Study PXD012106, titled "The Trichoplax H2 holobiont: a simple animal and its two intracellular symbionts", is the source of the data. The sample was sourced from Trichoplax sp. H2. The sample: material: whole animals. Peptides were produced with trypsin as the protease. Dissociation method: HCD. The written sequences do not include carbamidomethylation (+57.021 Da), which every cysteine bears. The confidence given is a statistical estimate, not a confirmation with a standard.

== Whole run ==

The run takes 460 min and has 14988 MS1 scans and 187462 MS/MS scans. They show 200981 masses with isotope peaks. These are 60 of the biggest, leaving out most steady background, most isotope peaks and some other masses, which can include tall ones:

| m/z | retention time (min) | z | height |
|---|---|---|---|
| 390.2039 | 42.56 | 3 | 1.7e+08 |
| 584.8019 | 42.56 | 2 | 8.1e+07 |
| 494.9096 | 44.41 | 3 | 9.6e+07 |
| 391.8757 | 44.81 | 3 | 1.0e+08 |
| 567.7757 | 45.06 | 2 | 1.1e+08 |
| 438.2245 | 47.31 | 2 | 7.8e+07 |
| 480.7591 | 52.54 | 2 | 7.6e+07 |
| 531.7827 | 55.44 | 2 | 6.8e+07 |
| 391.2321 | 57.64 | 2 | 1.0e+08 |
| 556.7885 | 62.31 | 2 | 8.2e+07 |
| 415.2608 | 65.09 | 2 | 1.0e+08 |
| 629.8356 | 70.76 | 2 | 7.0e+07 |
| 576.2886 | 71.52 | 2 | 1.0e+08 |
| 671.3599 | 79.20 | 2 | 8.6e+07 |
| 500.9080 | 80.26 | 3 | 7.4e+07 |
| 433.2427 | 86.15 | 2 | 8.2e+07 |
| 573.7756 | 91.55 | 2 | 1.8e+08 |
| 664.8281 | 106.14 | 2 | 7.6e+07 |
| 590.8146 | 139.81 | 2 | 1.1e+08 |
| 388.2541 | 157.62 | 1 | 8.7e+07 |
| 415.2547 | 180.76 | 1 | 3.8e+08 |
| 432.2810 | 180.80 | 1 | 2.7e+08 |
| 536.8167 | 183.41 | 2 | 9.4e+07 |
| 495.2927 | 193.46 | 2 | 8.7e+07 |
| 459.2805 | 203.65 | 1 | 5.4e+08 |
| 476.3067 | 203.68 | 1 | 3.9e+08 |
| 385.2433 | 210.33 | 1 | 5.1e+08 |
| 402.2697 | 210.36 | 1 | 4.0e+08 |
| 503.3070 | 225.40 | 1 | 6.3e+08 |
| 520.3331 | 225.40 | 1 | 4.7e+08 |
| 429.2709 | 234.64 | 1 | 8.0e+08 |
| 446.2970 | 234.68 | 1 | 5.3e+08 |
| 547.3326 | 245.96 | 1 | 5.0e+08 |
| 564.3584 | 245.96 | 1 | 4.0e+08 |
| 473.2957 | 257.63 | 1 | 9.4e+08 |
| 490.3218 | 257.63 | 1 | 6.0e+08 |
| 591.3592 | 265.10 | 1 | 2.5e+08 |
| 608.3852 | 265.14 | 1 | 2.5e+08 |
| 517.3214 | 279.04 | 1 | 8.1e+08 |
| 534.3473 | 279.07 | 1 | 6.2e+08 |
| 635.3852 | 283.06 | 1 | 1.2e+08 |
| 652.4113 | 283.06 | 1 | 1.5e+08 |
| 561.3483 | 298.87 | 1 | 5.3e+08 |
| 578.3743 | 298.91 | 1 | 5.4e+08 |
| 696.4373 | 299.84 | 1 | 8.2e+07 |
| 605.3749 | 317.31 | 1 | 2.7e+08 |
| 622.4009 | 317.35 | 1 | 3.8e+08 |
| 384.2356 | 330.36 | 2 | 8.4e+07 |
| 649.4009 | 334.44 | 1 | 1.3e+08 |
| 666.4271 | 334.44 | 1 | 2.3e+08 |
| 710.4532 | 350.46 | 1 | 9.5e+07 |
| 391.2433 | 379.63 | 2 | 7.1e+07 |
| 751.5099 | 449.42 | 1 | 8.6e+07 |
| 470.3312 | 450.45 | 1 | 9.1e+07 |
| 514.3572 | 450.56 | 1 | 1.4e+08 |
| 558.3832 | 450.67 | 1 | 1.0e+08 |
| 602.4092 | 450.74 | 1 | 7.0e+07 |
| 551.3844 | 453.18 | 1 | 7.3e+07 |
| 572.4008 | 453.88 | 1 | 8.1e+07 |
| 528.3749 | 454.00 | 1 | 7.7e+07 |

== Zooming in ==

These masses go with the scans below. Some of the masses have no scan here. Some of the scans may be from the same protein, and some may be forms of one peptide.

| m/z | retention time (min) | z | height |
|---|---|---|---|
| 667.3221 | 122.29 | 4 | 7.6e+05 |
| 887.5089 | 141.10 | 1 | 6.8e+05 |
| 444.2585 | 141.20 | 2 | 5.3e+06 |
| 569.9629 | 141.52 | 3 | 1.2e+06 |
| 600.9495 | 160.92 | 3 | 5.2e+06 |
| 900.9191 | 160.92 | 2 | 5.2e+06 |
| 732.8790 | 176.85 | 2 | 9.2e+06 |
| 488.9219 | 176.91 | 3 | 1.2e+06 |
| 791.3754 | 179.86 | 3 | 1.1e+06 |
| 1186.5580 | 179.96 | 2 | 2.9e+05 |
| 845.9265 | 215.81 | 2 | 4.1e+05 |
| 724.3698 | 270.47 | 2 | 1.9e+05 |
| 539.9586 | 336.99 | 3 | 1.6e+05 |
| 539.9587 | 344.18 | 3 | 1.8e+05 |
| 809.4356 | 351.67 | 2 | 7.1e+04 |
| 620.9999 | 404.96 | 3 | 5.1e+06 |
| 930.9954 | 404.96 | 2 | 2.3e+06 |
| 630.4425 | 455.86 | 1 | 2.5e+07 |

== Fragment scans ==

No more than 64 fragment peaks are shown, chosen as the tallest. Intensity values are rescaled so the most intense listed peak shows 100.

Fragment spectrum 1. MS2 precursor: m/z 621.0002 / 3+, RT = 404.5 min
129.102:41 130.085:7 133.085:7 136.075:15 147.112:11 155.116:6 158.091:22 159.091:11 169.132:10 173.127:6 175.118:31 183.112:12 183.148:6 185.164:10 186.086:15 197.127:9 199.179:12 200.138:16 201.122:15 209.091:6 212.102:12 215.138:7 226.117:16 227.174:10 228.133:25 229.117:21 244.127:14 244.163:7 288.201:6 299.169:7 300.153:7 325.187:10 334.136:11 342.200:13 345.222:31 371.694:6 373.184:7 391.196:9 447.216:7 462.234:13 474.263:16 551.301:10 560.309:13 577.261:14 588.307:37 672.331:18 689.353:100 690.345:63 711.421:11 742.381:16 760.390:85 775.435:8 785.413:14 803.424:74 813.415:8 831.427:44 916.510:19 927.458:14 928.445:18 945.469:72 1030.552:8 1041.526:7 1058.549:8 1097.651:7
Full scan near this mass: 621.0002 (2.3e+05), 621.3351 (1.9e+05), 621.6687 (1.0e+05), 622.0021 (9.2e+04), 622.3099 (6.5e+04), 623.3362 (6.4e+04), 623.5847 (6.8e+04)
Annotation:
175.118	y1+ +R
288.201	y2+ +L
345.222	y3+ +G
474.263	y4+ +E
588.307	y5+ +N
689.353	y6+ +T
760.390	y7+ +A
831.427	y8+ +A
945.469	y9+ +N
1058.549	y10+ +I
244.127	b2+ +DK
391.196	b3+ +F
462.234	b4+ +A
577.261	b5+ +D
690.345	b6+ +L
803.424	b7+ +L
916.510	b8+ +I
1030.552	b9+ +N
551.301	b10++ +A
158.091	y1-NH3+
742.381	y7-H2O+
371.694	y7-H2O++
813.415	y8-H2O+
927.458	y9-H2O+
928.445	y9-NH3+
1041.526	y10-NH3+
226.117	b2-H2O+
373.184	b3-H2O+
672.331	b6-H2O+
785.413	b7-H2O+
775.435	a7+
186.086	NA internal
199.179	LL-CO internal
200.138	IN-CO internal
201.122	DL-CO internal
227.174	LL internal
228.133	IN internal
229.117	DL internal
299.169	INA internal
300.153	ADL internal
334.136	FAD internal
342.200	DLL internal
Assignment: DKFADLLINAATNEGLR
Chance of being right: 99%
Source protein: Adenosine kinase (TRIADDRAFT_50549, B3S1W1, Trichoplax adhaerens)

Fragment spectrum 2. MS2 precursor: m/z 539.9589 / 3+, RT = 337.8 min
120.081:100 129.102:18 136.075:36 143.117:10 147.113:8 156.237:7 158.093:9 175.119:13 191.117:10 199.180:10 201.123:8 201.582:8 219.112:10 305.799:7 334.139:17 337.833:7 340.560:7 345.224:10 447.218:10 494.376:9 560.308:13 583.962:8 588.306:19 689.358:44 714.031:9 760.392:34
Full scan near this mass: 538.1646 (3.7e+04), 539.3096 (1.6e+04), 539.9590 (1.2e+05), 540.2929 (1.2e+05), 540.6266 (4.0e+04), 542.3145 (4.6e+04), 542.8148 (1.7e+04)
Against scan 1, the neutral mass is about 243.12 Da lighter. Shared peaks include that scan's y1+, y3+, y5+, y6+ and y7+. Moved by the same mass: that scan's b4+ to 219.112 (b2+ here), b5+ to 334.139 (b3+ here), b6+ to 447.218 (b4+ here), b7+ to 560.308 (b5+ here).
Annotation:
175.119	y1+ +R
345.224	y3+ +GL
588.306	y5+ +NE
689.358	y6+ +T
760.392	y7+ +A
219.112	b2+ +FA
334.139	b3+ +D
447.218	b4+ +L
560.308	b5+ +L
158.093	y1-NH3+
191.117	a2+
120.081	Imm-F
Assignment: FADLLINAATNEGLR
Chance of being right: 99%
Source protein: Adenosine kinase (TRIADDRAFT_50549, B3S1W1, Trichoplax adhaerens)

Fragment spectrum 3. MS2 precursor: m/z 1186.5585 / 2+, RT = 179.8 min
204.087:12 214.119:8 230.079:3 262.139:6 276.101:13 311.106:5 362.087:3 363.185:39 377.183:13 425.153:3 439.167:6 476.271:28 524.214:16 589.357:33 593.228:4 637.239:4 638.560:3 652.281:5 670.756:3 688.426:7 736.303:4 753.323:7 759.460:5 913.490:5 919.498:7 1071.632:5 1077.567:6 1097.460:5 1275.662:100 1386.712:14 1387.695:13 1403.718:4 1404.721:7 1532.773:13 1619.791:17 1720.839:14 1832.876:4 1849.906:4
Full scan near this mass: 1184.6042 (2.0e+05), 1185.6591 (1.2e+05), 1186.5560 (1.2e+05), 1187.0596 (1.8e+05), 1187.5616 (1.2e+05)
Annotation:
262.139	y2+ +DK
363.185	y3+ +T
476.271	y4+ +L
589.357	y5+ +L
688.426	y6+ +V
759.460	y7+ +A
919.498	y8+ +C
1077.567	y10+ +GT
1275.662	y12+ +PT
1403.718	y13+ +Q
1532.773	y14+ +E
1619.791	y15+ +S
1720.839	y16+ +T
214.119	b2+ +VN
377.183	b3+ +Y
524.214	b4+ +M[Oxidation]
652.281	b5+ +Q
753.323	b6+ +T
1097.460	b9+ +SEQ
1386.712	y13-NH3+
736.303	b6-NH3+
276.101	M[Oxidation]Q internal
311.106	YM[Oxidation] internal
439.167	YM[Oxidation]Q internal
1404.721	y13+ 13C
Assignment: VNYM[Oxidation]QTSEQPTGTCAVLLTDK
Chance of being right: 99%
Source protein: Adenosine kinase (TRIADDRAFT_50549, B3S1W1, Trichoplax adhaerens)

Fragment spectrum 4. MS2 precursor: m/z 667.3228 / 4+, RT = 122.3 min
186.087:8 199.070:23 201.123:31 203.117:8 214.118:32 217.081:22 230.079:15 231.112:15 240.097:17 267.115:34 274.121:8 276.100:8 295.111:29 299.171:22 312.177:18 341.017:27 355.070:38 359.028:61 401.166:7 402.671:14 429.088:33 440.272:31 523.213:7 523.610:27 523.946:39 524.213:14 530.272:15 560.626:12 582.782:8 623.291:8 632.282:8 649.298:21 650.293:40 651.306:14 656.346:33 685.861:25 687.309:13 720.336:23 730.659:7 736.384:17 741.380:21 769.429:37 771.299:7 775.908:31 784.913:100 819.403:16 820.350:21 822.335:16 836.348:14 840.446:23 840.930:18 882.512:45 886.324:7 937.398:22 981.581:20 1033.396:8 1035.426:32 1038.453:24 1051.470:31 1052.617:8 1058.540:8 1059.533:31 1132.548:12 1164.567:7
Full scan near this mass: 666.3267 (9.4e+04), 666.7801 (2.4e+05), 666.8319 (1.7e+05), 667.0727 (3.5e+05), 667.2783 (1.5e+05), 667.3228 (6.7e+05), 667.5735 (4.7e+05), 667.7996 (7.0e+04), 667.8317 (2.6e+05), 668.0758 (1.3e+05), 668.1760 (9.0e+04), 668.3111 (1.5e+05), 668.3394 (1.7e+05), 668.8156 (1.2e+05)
Annotation:
312.177	y2+ +HR
440.272	y3+ +K
656.346	y5+ +TD
769.429	y6+ +L
882.512	y7+ +L
981.581	y8+ +V
1052.617	y9+ +A
685.861	y12++ +GTC
736.384	y13++ +T
784.913	y14++ +P
523.610	y14+++
214.118	b2+ +VN
524.213	b4+ +YM[Oxidation]
775.908	y14-H2O++
822.335	b7-H2O+
523.946	y14+++ 13C
Assignment: VNYM[Oxidation]QTSEQPTGTCAVLLTDKHR isolated at M+1
Chance of being right: 98%
Source protein: Adenosine kinase (TRIADDRAFT_50549, B3S1W1, Trichoplax adhaerens)

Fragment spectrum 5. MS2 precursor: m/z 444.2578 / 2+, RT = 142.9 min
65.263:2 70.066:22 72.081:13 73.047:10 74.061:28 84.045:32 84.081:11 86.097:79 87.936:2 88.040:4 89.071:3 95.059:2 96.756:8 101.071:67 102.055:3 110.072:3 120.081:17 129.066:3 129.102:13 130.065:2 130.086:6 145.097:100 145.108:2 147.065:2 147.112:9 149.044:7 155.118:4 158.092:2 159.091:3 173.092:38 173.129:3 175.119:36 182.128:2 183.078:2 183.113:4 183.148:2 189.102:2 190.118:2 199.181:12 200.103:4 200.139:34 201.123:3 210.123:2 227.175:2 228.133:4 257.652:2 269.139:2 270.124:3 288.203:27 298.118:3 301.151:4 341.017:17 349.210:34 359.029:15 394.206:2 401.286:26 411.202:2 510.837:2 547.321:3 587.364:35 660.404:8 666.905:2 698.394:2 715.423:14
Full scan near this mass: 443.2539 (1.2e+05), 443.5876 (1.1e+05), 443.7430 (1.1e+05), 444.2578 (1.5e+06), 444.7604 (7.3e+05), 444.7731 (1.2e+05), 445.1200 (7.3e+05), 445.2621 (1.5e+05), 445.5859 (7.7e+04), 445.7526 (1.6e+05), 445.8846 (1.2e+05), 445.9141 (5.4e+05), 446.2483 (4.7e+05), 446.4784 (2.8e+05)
Annotation:
175.119	y1+ +R
288.203	y2+ +L
401.286	y3+ +L
587.364	y4+ +W
715.423	y5+ +Q
173.092	b2+ +TA
301.151	b3+ +Q
158.092	y1-NH3+
698.394	y5-NH3+
74.061	a1+
145.097	a2+
199.181	LL-CO internal
200.103	AQ internal
227.175	LL internal
84.045	Imm-Q-NH3
86.097	Imm-L/I
101.071	Imm-Q
159.091	Imm-W
Assignment: TAQWLLR
Chance of being right: 99%
Source protein: Adenosine kinase (TRIADDRAFT_50549, B3S1W1, Trichoplax adhaerens)

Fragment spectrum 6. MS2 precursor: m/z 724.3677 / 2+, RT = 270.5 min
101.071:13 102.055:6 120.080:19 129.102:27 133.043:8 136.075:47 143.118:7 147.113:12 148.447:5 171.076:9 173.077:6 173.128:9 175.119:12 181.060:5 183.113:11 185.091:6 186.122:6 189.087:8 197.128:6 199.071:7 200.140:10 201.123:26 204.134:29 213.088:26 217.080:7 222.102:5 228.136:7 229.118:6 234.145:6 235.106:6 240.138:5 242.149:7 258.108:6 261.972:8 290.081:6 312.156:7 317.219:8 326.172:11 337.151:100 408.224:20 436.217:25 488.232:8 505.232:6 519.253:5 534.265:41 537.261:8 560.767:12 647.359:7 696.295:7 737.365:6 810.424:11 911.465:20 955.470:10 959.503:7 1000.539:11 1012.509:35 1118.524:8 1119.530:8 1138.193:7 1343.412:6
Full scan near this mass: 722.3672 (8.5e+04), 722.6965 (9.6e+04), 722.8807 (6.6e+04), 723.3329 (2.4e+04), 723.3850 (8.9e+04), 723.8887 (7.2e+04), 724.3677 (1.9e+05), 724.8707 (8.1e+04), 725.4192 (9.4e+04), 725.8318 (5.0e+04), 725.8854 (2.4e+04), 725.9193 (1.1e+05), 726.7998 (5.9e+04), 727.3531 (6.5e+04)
Annotation:
147.113	y1+ +K
204.134	y2+ +G
317.219	y3+ +I
534.265	y5+ +GC
647.359	y6+ +I
810.424	y7+ +Y
911.465	y8+ +T
1012.509	y9+ +T
337.151	b3+ +[Gln->pyro-Glu]-QPQ
436.217	b4+ +V
537.261	b5+ +T
129.102	y1-H2O+
186.122	y2-H2O+
519.253	b5-H2O+
408.224	a4+
173.128	VT-CO internal
183.113	VT-H2O internal
200.140	QV-CO internal
201.123	VT internal
228.136	QV internal
101.071	Imm-Q
133.043	Imm-C(cam)
136.075	Imm-Y
Assignment: [Gln->pyro-Glu]-QPQVTTYIGCIGK
Chance of being right: 99%
Source protein: Adenosine kinase (TRIADDRAFT_50549, B3S1W1, Trichoplax adhaerens)

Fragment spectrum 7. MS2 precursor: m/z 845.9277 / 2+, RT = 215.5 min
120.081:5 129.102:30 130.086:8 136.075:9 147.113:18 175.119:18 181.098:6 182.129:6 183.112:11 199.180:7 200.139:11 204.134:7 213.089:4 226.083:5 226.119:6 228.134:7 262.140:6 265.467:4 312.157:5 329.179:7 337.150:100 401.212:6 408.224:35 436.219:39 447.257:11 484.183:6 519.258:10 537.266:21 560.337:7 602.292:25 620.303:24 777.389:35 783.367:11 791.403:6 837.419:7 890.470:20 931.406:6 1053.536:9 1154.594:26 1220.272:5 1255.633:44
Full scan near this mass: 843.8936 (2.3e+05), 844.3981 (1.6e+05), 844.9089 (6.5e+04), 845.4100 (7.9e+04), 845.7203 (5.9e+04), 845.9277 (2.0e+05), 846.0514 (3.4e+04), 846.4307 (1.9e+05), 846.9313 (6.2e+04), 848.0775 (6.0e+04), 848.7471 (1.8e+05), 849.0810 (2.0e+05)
Compared with scan 6, the neutral mass is about 243.12 Da heavier. The peaks in common include that scan's b3+, b4+, b5+ and y1+. Moved by the same mass: scan 6's y2+ to 447.257 (y4+ here), y3+ to 560.337 (y5+ here), y5+ to 777.389 (y7+ here), y6+ to 890.470 (y8+ here), y7+ to 1053.536 (y9+ here).
Annotation:
147.113	y1+ +K
262.140	y2+ +D
447.257	y4+ +GK
560.337	y5+ +I
777.389	y7+ +GC
890.470	y8+ +I
1053.536	y9+ +Y
1154.594	y10+ +T
1255.633	y11+ +T
337.150	b3+ +[Gln->pyro-Glu]-QPQ
436.219	b4+ +V
537.266	b5+ +T
129.102	y1-H2O+
130.086	y1-NH3+
519.258	b5-H2O+
620.303	b6-H2O+
783.367	b7-H2O+
181.098	a2+
408.224	a4+
837.419	p-NH3++
200.139	QV-CO internal
226.119	PQ internal
228.134	QV internal
329.179	QVT internal
136.075	Imm-Y
Assignment: [Gln->pyro-Glu]-QPQVTTYIGCIGKDK
Chance of being right: 99%
Source protein: Adenosine kinase (TRIADDRAFT_50549, B3S1W1, Trichoplax adhaerens)

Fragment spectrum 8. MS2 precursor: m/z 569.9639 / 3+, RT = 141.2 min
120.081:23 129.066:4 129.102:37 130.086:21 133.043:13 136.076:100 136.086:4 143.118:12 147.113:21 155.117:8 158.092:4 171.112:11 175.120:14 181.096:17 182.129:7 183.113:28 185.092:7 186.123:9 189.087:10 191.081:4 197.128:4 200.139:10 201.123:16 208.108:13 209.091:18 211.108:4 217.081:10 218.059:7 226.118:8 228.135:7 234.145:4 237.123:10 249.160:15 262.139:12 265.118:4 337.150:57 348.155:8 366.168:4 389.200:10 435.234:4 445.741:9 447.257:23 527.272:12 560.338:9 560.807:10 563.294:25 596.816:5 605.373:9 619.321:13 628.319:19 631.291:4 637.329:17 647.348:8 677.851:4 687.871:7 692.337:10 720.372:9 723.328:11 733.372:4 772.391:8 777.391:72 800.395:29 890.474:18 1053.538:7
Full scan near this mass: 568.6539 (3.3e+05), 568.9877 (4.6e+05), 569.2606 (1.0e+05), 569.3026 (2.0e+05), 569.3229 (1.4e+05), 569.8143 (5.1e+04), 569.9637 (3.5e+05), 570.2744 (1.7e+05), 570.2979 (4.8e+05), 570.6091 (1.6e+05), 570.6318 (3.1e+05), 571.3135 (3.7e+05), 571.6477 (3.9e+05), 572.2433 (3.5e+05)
Against scan 7, this peptide measures about 17.03 Da heavier. The peaks in common include scan 7's y1+, y2+, y4+, y5+, y7+, y8+ and y9+.
Annotation:
147.113	y1+ +K
262.139	y2+ +D
447.257	y4+ +GK
560.338	y5+ +I
720.372	y6+ +C
777.391	y7+ +G
389.200	y7++
890.474	y8+ +I
445.741	y8++
1053.538	y9+ +Y
527.272	y9++
628.319	y11++ +TT
677.851	y12++ +V
226.118	b2+ +QP
129.102	y1-H2O+
130.086	y1-NH3+
619.321	y11-H2O++
733.372	y13-NH3++
208.108	b2-H2O+
209.091	b2-NH3+
337.150	b3-NH3+
435.234	b4-H2O+
637.329	b6-H2O+
800.395	b7-H2O+
143.118	IG-CO internal
171.112	IG internal
183.113	VT-H2O internal
186.123	GK internal
200.139	QV-CO internal
201.123	VT internal
218.059	GC internal
228.135	QV internal
237.123	TY-CO internal
265.118	TY internal
348.155	TTY-H2O internal
366.168	TTY internal
133.043	Imm-C(cam)
136.076	Imm-Y
Assignment: QPQVTTYIGCIGKDK
Chance of being right: 99%
Source protein: Adenosine kinase (TRIADDRAFT_50549, B3S1W1, Trichoplax adhaerens)

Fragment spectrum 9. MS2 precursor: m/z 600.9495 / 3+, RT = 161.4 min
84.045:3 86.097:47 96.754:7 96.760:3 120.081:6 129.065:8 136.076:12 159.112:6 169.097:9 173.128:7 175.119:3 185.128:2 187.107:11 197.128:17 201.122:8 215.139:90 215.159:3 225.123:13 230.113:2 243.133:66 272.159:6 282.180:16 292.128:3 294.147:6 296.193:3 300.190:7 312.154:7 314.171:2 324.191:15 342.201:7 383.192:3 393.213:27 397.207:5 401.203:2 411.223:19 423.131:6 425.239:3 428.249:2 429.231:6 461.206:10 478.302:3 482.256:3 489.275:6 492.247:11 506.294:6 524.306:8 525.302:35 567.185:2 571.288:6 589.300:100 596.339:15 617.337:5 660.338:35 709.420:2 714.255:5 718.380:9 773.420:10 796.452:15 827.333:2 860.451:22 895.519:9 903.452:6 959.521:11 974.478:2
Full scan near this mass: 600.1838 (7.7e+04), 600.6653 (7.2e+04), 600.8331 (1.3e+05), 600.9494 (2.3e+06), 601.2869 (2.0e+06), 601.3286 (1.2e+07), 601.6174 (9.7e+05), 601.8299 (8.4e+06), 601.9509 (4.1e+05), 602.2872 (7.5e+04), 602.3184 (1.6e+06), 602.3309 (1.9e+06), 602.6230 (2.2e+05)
Annotation:
175.119	y1+ +R
489.275	y4+ +NSI
617.337	y5+ +Q
718.380	y6+ +T
903.452	y9+ +GGA
292.128	b2+ +YQ
567.185	b4+ +CD
714.255	b5+ +F
827.333	b6+ +I
84.045	Imm-Q-NH3
86.097	Imm-L/I
120.081	Imm-F
136.076	Imm-Y
Assignment: YQCDFIAGGATQNSIR
Chance of being right: 90%
Source protein: Adenosine kinase (TRIADDRAFT_50549, B3S1W1, Trichoplax adhaerens)
Looks chimeric with: EIVSLAPPTM[Oxidation]K [z=2] - b2+ 243.133, y2+ 294.147, b3+ 342.201, b4+ 429.231, y4+ 492.247, y5+ 589.300, y6+ 660.338, y7+ 773.420, y8+ 860.451, y9+ 959.521

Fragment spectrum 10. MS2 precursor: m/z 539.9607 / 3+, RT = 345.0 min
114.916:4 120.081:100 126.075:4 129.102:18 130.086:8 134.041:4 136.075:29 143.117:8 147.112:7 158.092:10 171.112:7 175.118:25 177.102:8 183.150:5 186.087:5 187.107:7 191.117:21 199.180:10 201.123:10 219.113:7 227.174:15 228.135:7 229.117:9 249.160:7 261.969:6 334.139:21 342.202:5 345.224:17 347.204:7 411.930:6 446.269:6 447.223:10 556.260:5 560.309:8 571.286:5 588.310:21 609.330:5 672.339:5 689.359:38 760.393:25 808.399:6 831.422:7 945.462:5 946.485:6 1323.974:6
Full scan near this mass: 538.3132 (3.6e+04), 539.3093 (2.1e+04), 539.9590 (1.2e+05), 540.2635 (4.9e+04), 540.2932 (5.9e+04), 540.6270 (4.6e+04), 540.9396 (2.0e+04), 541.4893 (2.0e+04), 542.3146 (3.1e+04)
Same precursor as scan 2, but 7 min later. Shared peaks include that scan's b3+, b4+, b5+, y1+, y3+, y5+, y6+ and y7+.
Annotation:
175.118	y1+ +R
345.224	y3+ +GL
588.310	y5+ +NE
689.359	y6+ +T
760.393	y7+ +A
831.422	y8+ +A
219.113	b2+ +FA
334.139	b3+ +D
447.223	b4+ +L
560.309	b5+ +L
158.092	y1-NH3+
571.286	y5-NH3+
191.117	a2+
143.117	GL-CO internal
171.112	GL internal
186.087	NA internal
199.180	LL-CO internal
201.123	DL-CO internal
227.174	LL internal
228.135	IN internal
229.117	DL internal
342.202	DLL internal
120.081	Imm-F
Assignment: FADLLINAATNEGLR
Chance of being right: 99%
Source protein: Adenosine kinase (TRIADDRAFT_50549, B3S1W1, Trichoplax adhaerens)

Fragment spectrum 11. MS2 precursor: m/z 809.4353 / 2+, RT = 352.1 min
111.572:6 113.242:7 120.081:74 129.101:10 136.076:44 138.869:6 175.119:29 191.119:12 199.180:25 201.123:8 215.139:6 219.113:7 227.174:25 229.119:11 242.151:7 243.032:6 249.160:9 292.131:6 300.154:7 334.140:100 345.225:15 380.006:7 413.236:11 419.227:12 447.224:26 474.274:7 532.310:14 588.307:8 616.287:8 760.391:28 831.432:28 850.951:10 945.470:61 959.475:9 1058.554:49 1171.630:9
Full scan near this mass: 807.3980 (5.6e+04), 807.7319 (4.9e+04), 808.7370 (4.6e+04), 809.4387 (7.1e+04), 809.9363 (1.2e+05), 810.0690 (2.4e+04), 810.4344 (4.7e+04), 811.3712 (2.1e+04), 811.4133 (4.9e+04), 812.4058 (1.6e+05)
Same neutral mass as scan 2, at another charge, but 14 min later. The peaks in common include scan 2's b2+, b3+, b4+, y1+, y3+, y5+ and y7+.
Annotation:
175.119	y1+ +R
345.225	y3+ +GL
474.274	y4+ +E
588.307	y5+ +N
760.391	y7+ +AT
831.432	y8+ +A
945.470	y9+ +N
1058.554	y10+ +I
1171.630	y11+ +L
219.113	b2+ +FA
334.140	b3+ +D
447.224	b4+ +L
191.119	a2+
419.227	a4+
199.180	LL-CO internal
201.123	DL-CO internal
227.174	LL internal
229.119	DL internal
300.154	ADL internal
413.236	ADLL internal
120.081	Imm-F
Assignment: FADLLINAATNEGLR
Chance of being right: 99%
Source protein: Adenosine kinase (TRIADDRAFT_50549, B3S1W1, Trichoplax adhaerens)

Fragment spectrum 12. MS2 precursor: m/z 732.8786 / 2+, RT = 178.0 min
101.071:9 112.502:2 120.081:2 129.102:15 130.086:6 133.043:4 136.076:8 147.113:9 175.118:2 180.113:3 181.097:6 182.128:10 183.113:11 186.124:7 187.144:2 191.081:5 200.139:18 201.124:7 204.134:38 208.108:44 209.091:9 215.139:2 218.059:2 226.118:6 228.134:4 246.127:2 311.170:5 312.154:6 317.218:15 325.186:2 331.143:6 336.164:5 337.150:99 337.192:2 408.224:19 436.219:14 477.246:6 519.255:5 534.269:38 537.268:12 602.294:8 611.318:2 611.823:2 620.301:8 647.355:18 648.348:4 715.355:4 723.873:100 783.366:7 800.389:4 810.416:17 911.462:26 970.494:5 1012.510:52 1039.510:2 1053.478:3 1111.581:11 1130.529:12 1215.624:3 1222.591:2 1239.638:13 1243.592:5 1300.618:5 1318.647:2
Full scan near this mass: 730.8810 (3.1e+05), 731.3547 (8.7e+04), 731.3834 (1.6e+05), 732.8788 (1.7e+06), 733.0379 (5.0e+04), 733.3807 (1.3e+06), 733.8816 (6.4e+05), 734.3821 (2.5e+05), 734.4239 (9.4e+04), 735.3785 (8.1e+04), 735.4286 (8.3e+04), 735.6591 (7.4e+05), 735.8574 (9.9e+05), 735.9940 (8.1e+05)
Against scan 6, this peptide measures about 17.02 Da heavier. The peaks in common include scan 6's y1+, y2+, y3+, y5+, y6+, y7+, y8+ and y9+.
Annotation:
147.113	y1+ +K
204.134	y2+ +G
317.218	y3+ +I
477.246	y4+ +C
534.269	y5+ +G
647.355	y6+ +I
810.416	y7+ +Y
911.462	y8+ +T
1012.510	y9+ +T
1111.581	y10+ +V
1239.638	y11+ +Q
226.118	b2+ +QP
1318.647	b12+
129.102	y1-H2O+
130.086	y1-NH3+
186.124	y2-H2O+
611.318	y11-H2O++
208.108	b2-H2O+
209.091	b2-NH3+
336.164	b3-H2O+
337.150	b3-NH3+
436.219	b4-NH3+
537.268	b5-NH3+
800.389	b7-H2O+
970.494	b9-H2O+
1130.529	b10-H2O+
101.071	a1+
723.873	p-H2O++
183.113	VT-H2O internal
200.139	QV-CO internal
201.124	VT internal
218.059	GC internal
228.134	QV internal
325.186	PQV internal
331.143	IGC internal
133.043	Imm-C(cam)
136.076	Imm-Y
611.823	y11-H2O++ 13C
Assignment: QPQVTTYIGCIGK
Chance of being right: 99%
Source protein: Adenosine kinase (TRIADDRAFT_50549, B3S1W1, Trichoplax adhaerens)

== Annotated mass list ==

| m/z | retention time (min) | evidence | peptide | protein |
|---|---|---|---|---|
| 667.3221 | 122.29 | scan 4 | VNYM[Oxidation]QTSEQPTGTCAVLLTDKHR isolated at M+1 | Adenosine kinase (B3S1W1) |
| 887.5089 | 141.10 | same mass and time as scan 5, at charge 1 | TAQWLLR | Adenosine kinase (B3S1W1) |
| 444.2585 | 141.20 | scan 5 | TAQWLLR | Adenosine kinase (B3S1W1) |
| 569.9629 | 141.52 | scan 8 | QPQVTTYIGCIGKDK | Adenosine kinase (B3S1W1) |
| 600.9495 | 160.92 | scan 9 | YQCDFIAGGATQNSIR | Adenosine kinase (B3S1W1) |
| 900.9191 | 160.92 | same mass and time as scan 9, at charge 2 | YQCDFIAGGATQNSIR | Adenosine kinase (B3S1W1) |
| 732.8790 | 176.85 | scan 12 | QPQVTTYIGCIGK | Adenosine kinase (B3S1W1) |
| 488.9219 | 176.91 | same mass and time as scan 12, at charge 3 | QPQVTTYIGCIGK | Adenosine kinase (B3S1W1) |
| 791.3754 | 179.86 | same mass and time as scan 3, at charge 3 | VNYM[Oxidation]QTSEQPTGTCAVLLTDK | Adenosine kinase (B3S1W1) |
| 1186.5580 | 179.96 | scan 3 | VNYM[Oxidation]QTSEQPTGTCAVLLTDK | Adenosine kinase (B3S1W1) |
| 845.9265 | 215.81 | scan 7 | [Gln->pyro-Glu]-QPQVTTYIGCIGKDK | Adenosine kinase (B3S1W1) |
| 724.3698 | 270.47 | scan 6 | [Gln->pyro-Glu]-QPQVTTYIGCIGK | Adenosine kinase (B3S1W1) |
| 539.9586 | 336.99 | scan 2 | FADLLINAATNEGLR | Adenosine kinase (B3S1W1) |
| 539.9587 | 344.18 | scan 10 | FADLLINAATNEGLR | Adenosine kinase (B3S1W1) |
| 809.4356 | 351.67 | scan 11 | FADLLINAATNEGLR | Adenosine kinase (B3S1W1) |
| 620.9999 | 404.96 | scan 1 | DKFADLLINAATNEGLR | Adenosine kinase (B3S1W1) |
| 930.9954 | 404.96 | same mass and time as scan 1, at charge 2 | DKFADLLINAATNEGLR | Adenosine kinase (B3S1W1) |
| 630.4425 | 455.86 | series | probably a PEG-type polymer or detergent, in a series with steps of C2H4O | - |

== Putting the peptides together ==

- Scans 1, 2, 3, 4, 5, 6, 7, 8, 9, 10, 11 and 12: 8 peptides of Adenosine kinase (TRIADDRAFT_50549, B3S1W1, Trichoplax adhaerens). These scans cover residues 58-133 of its 345 residues.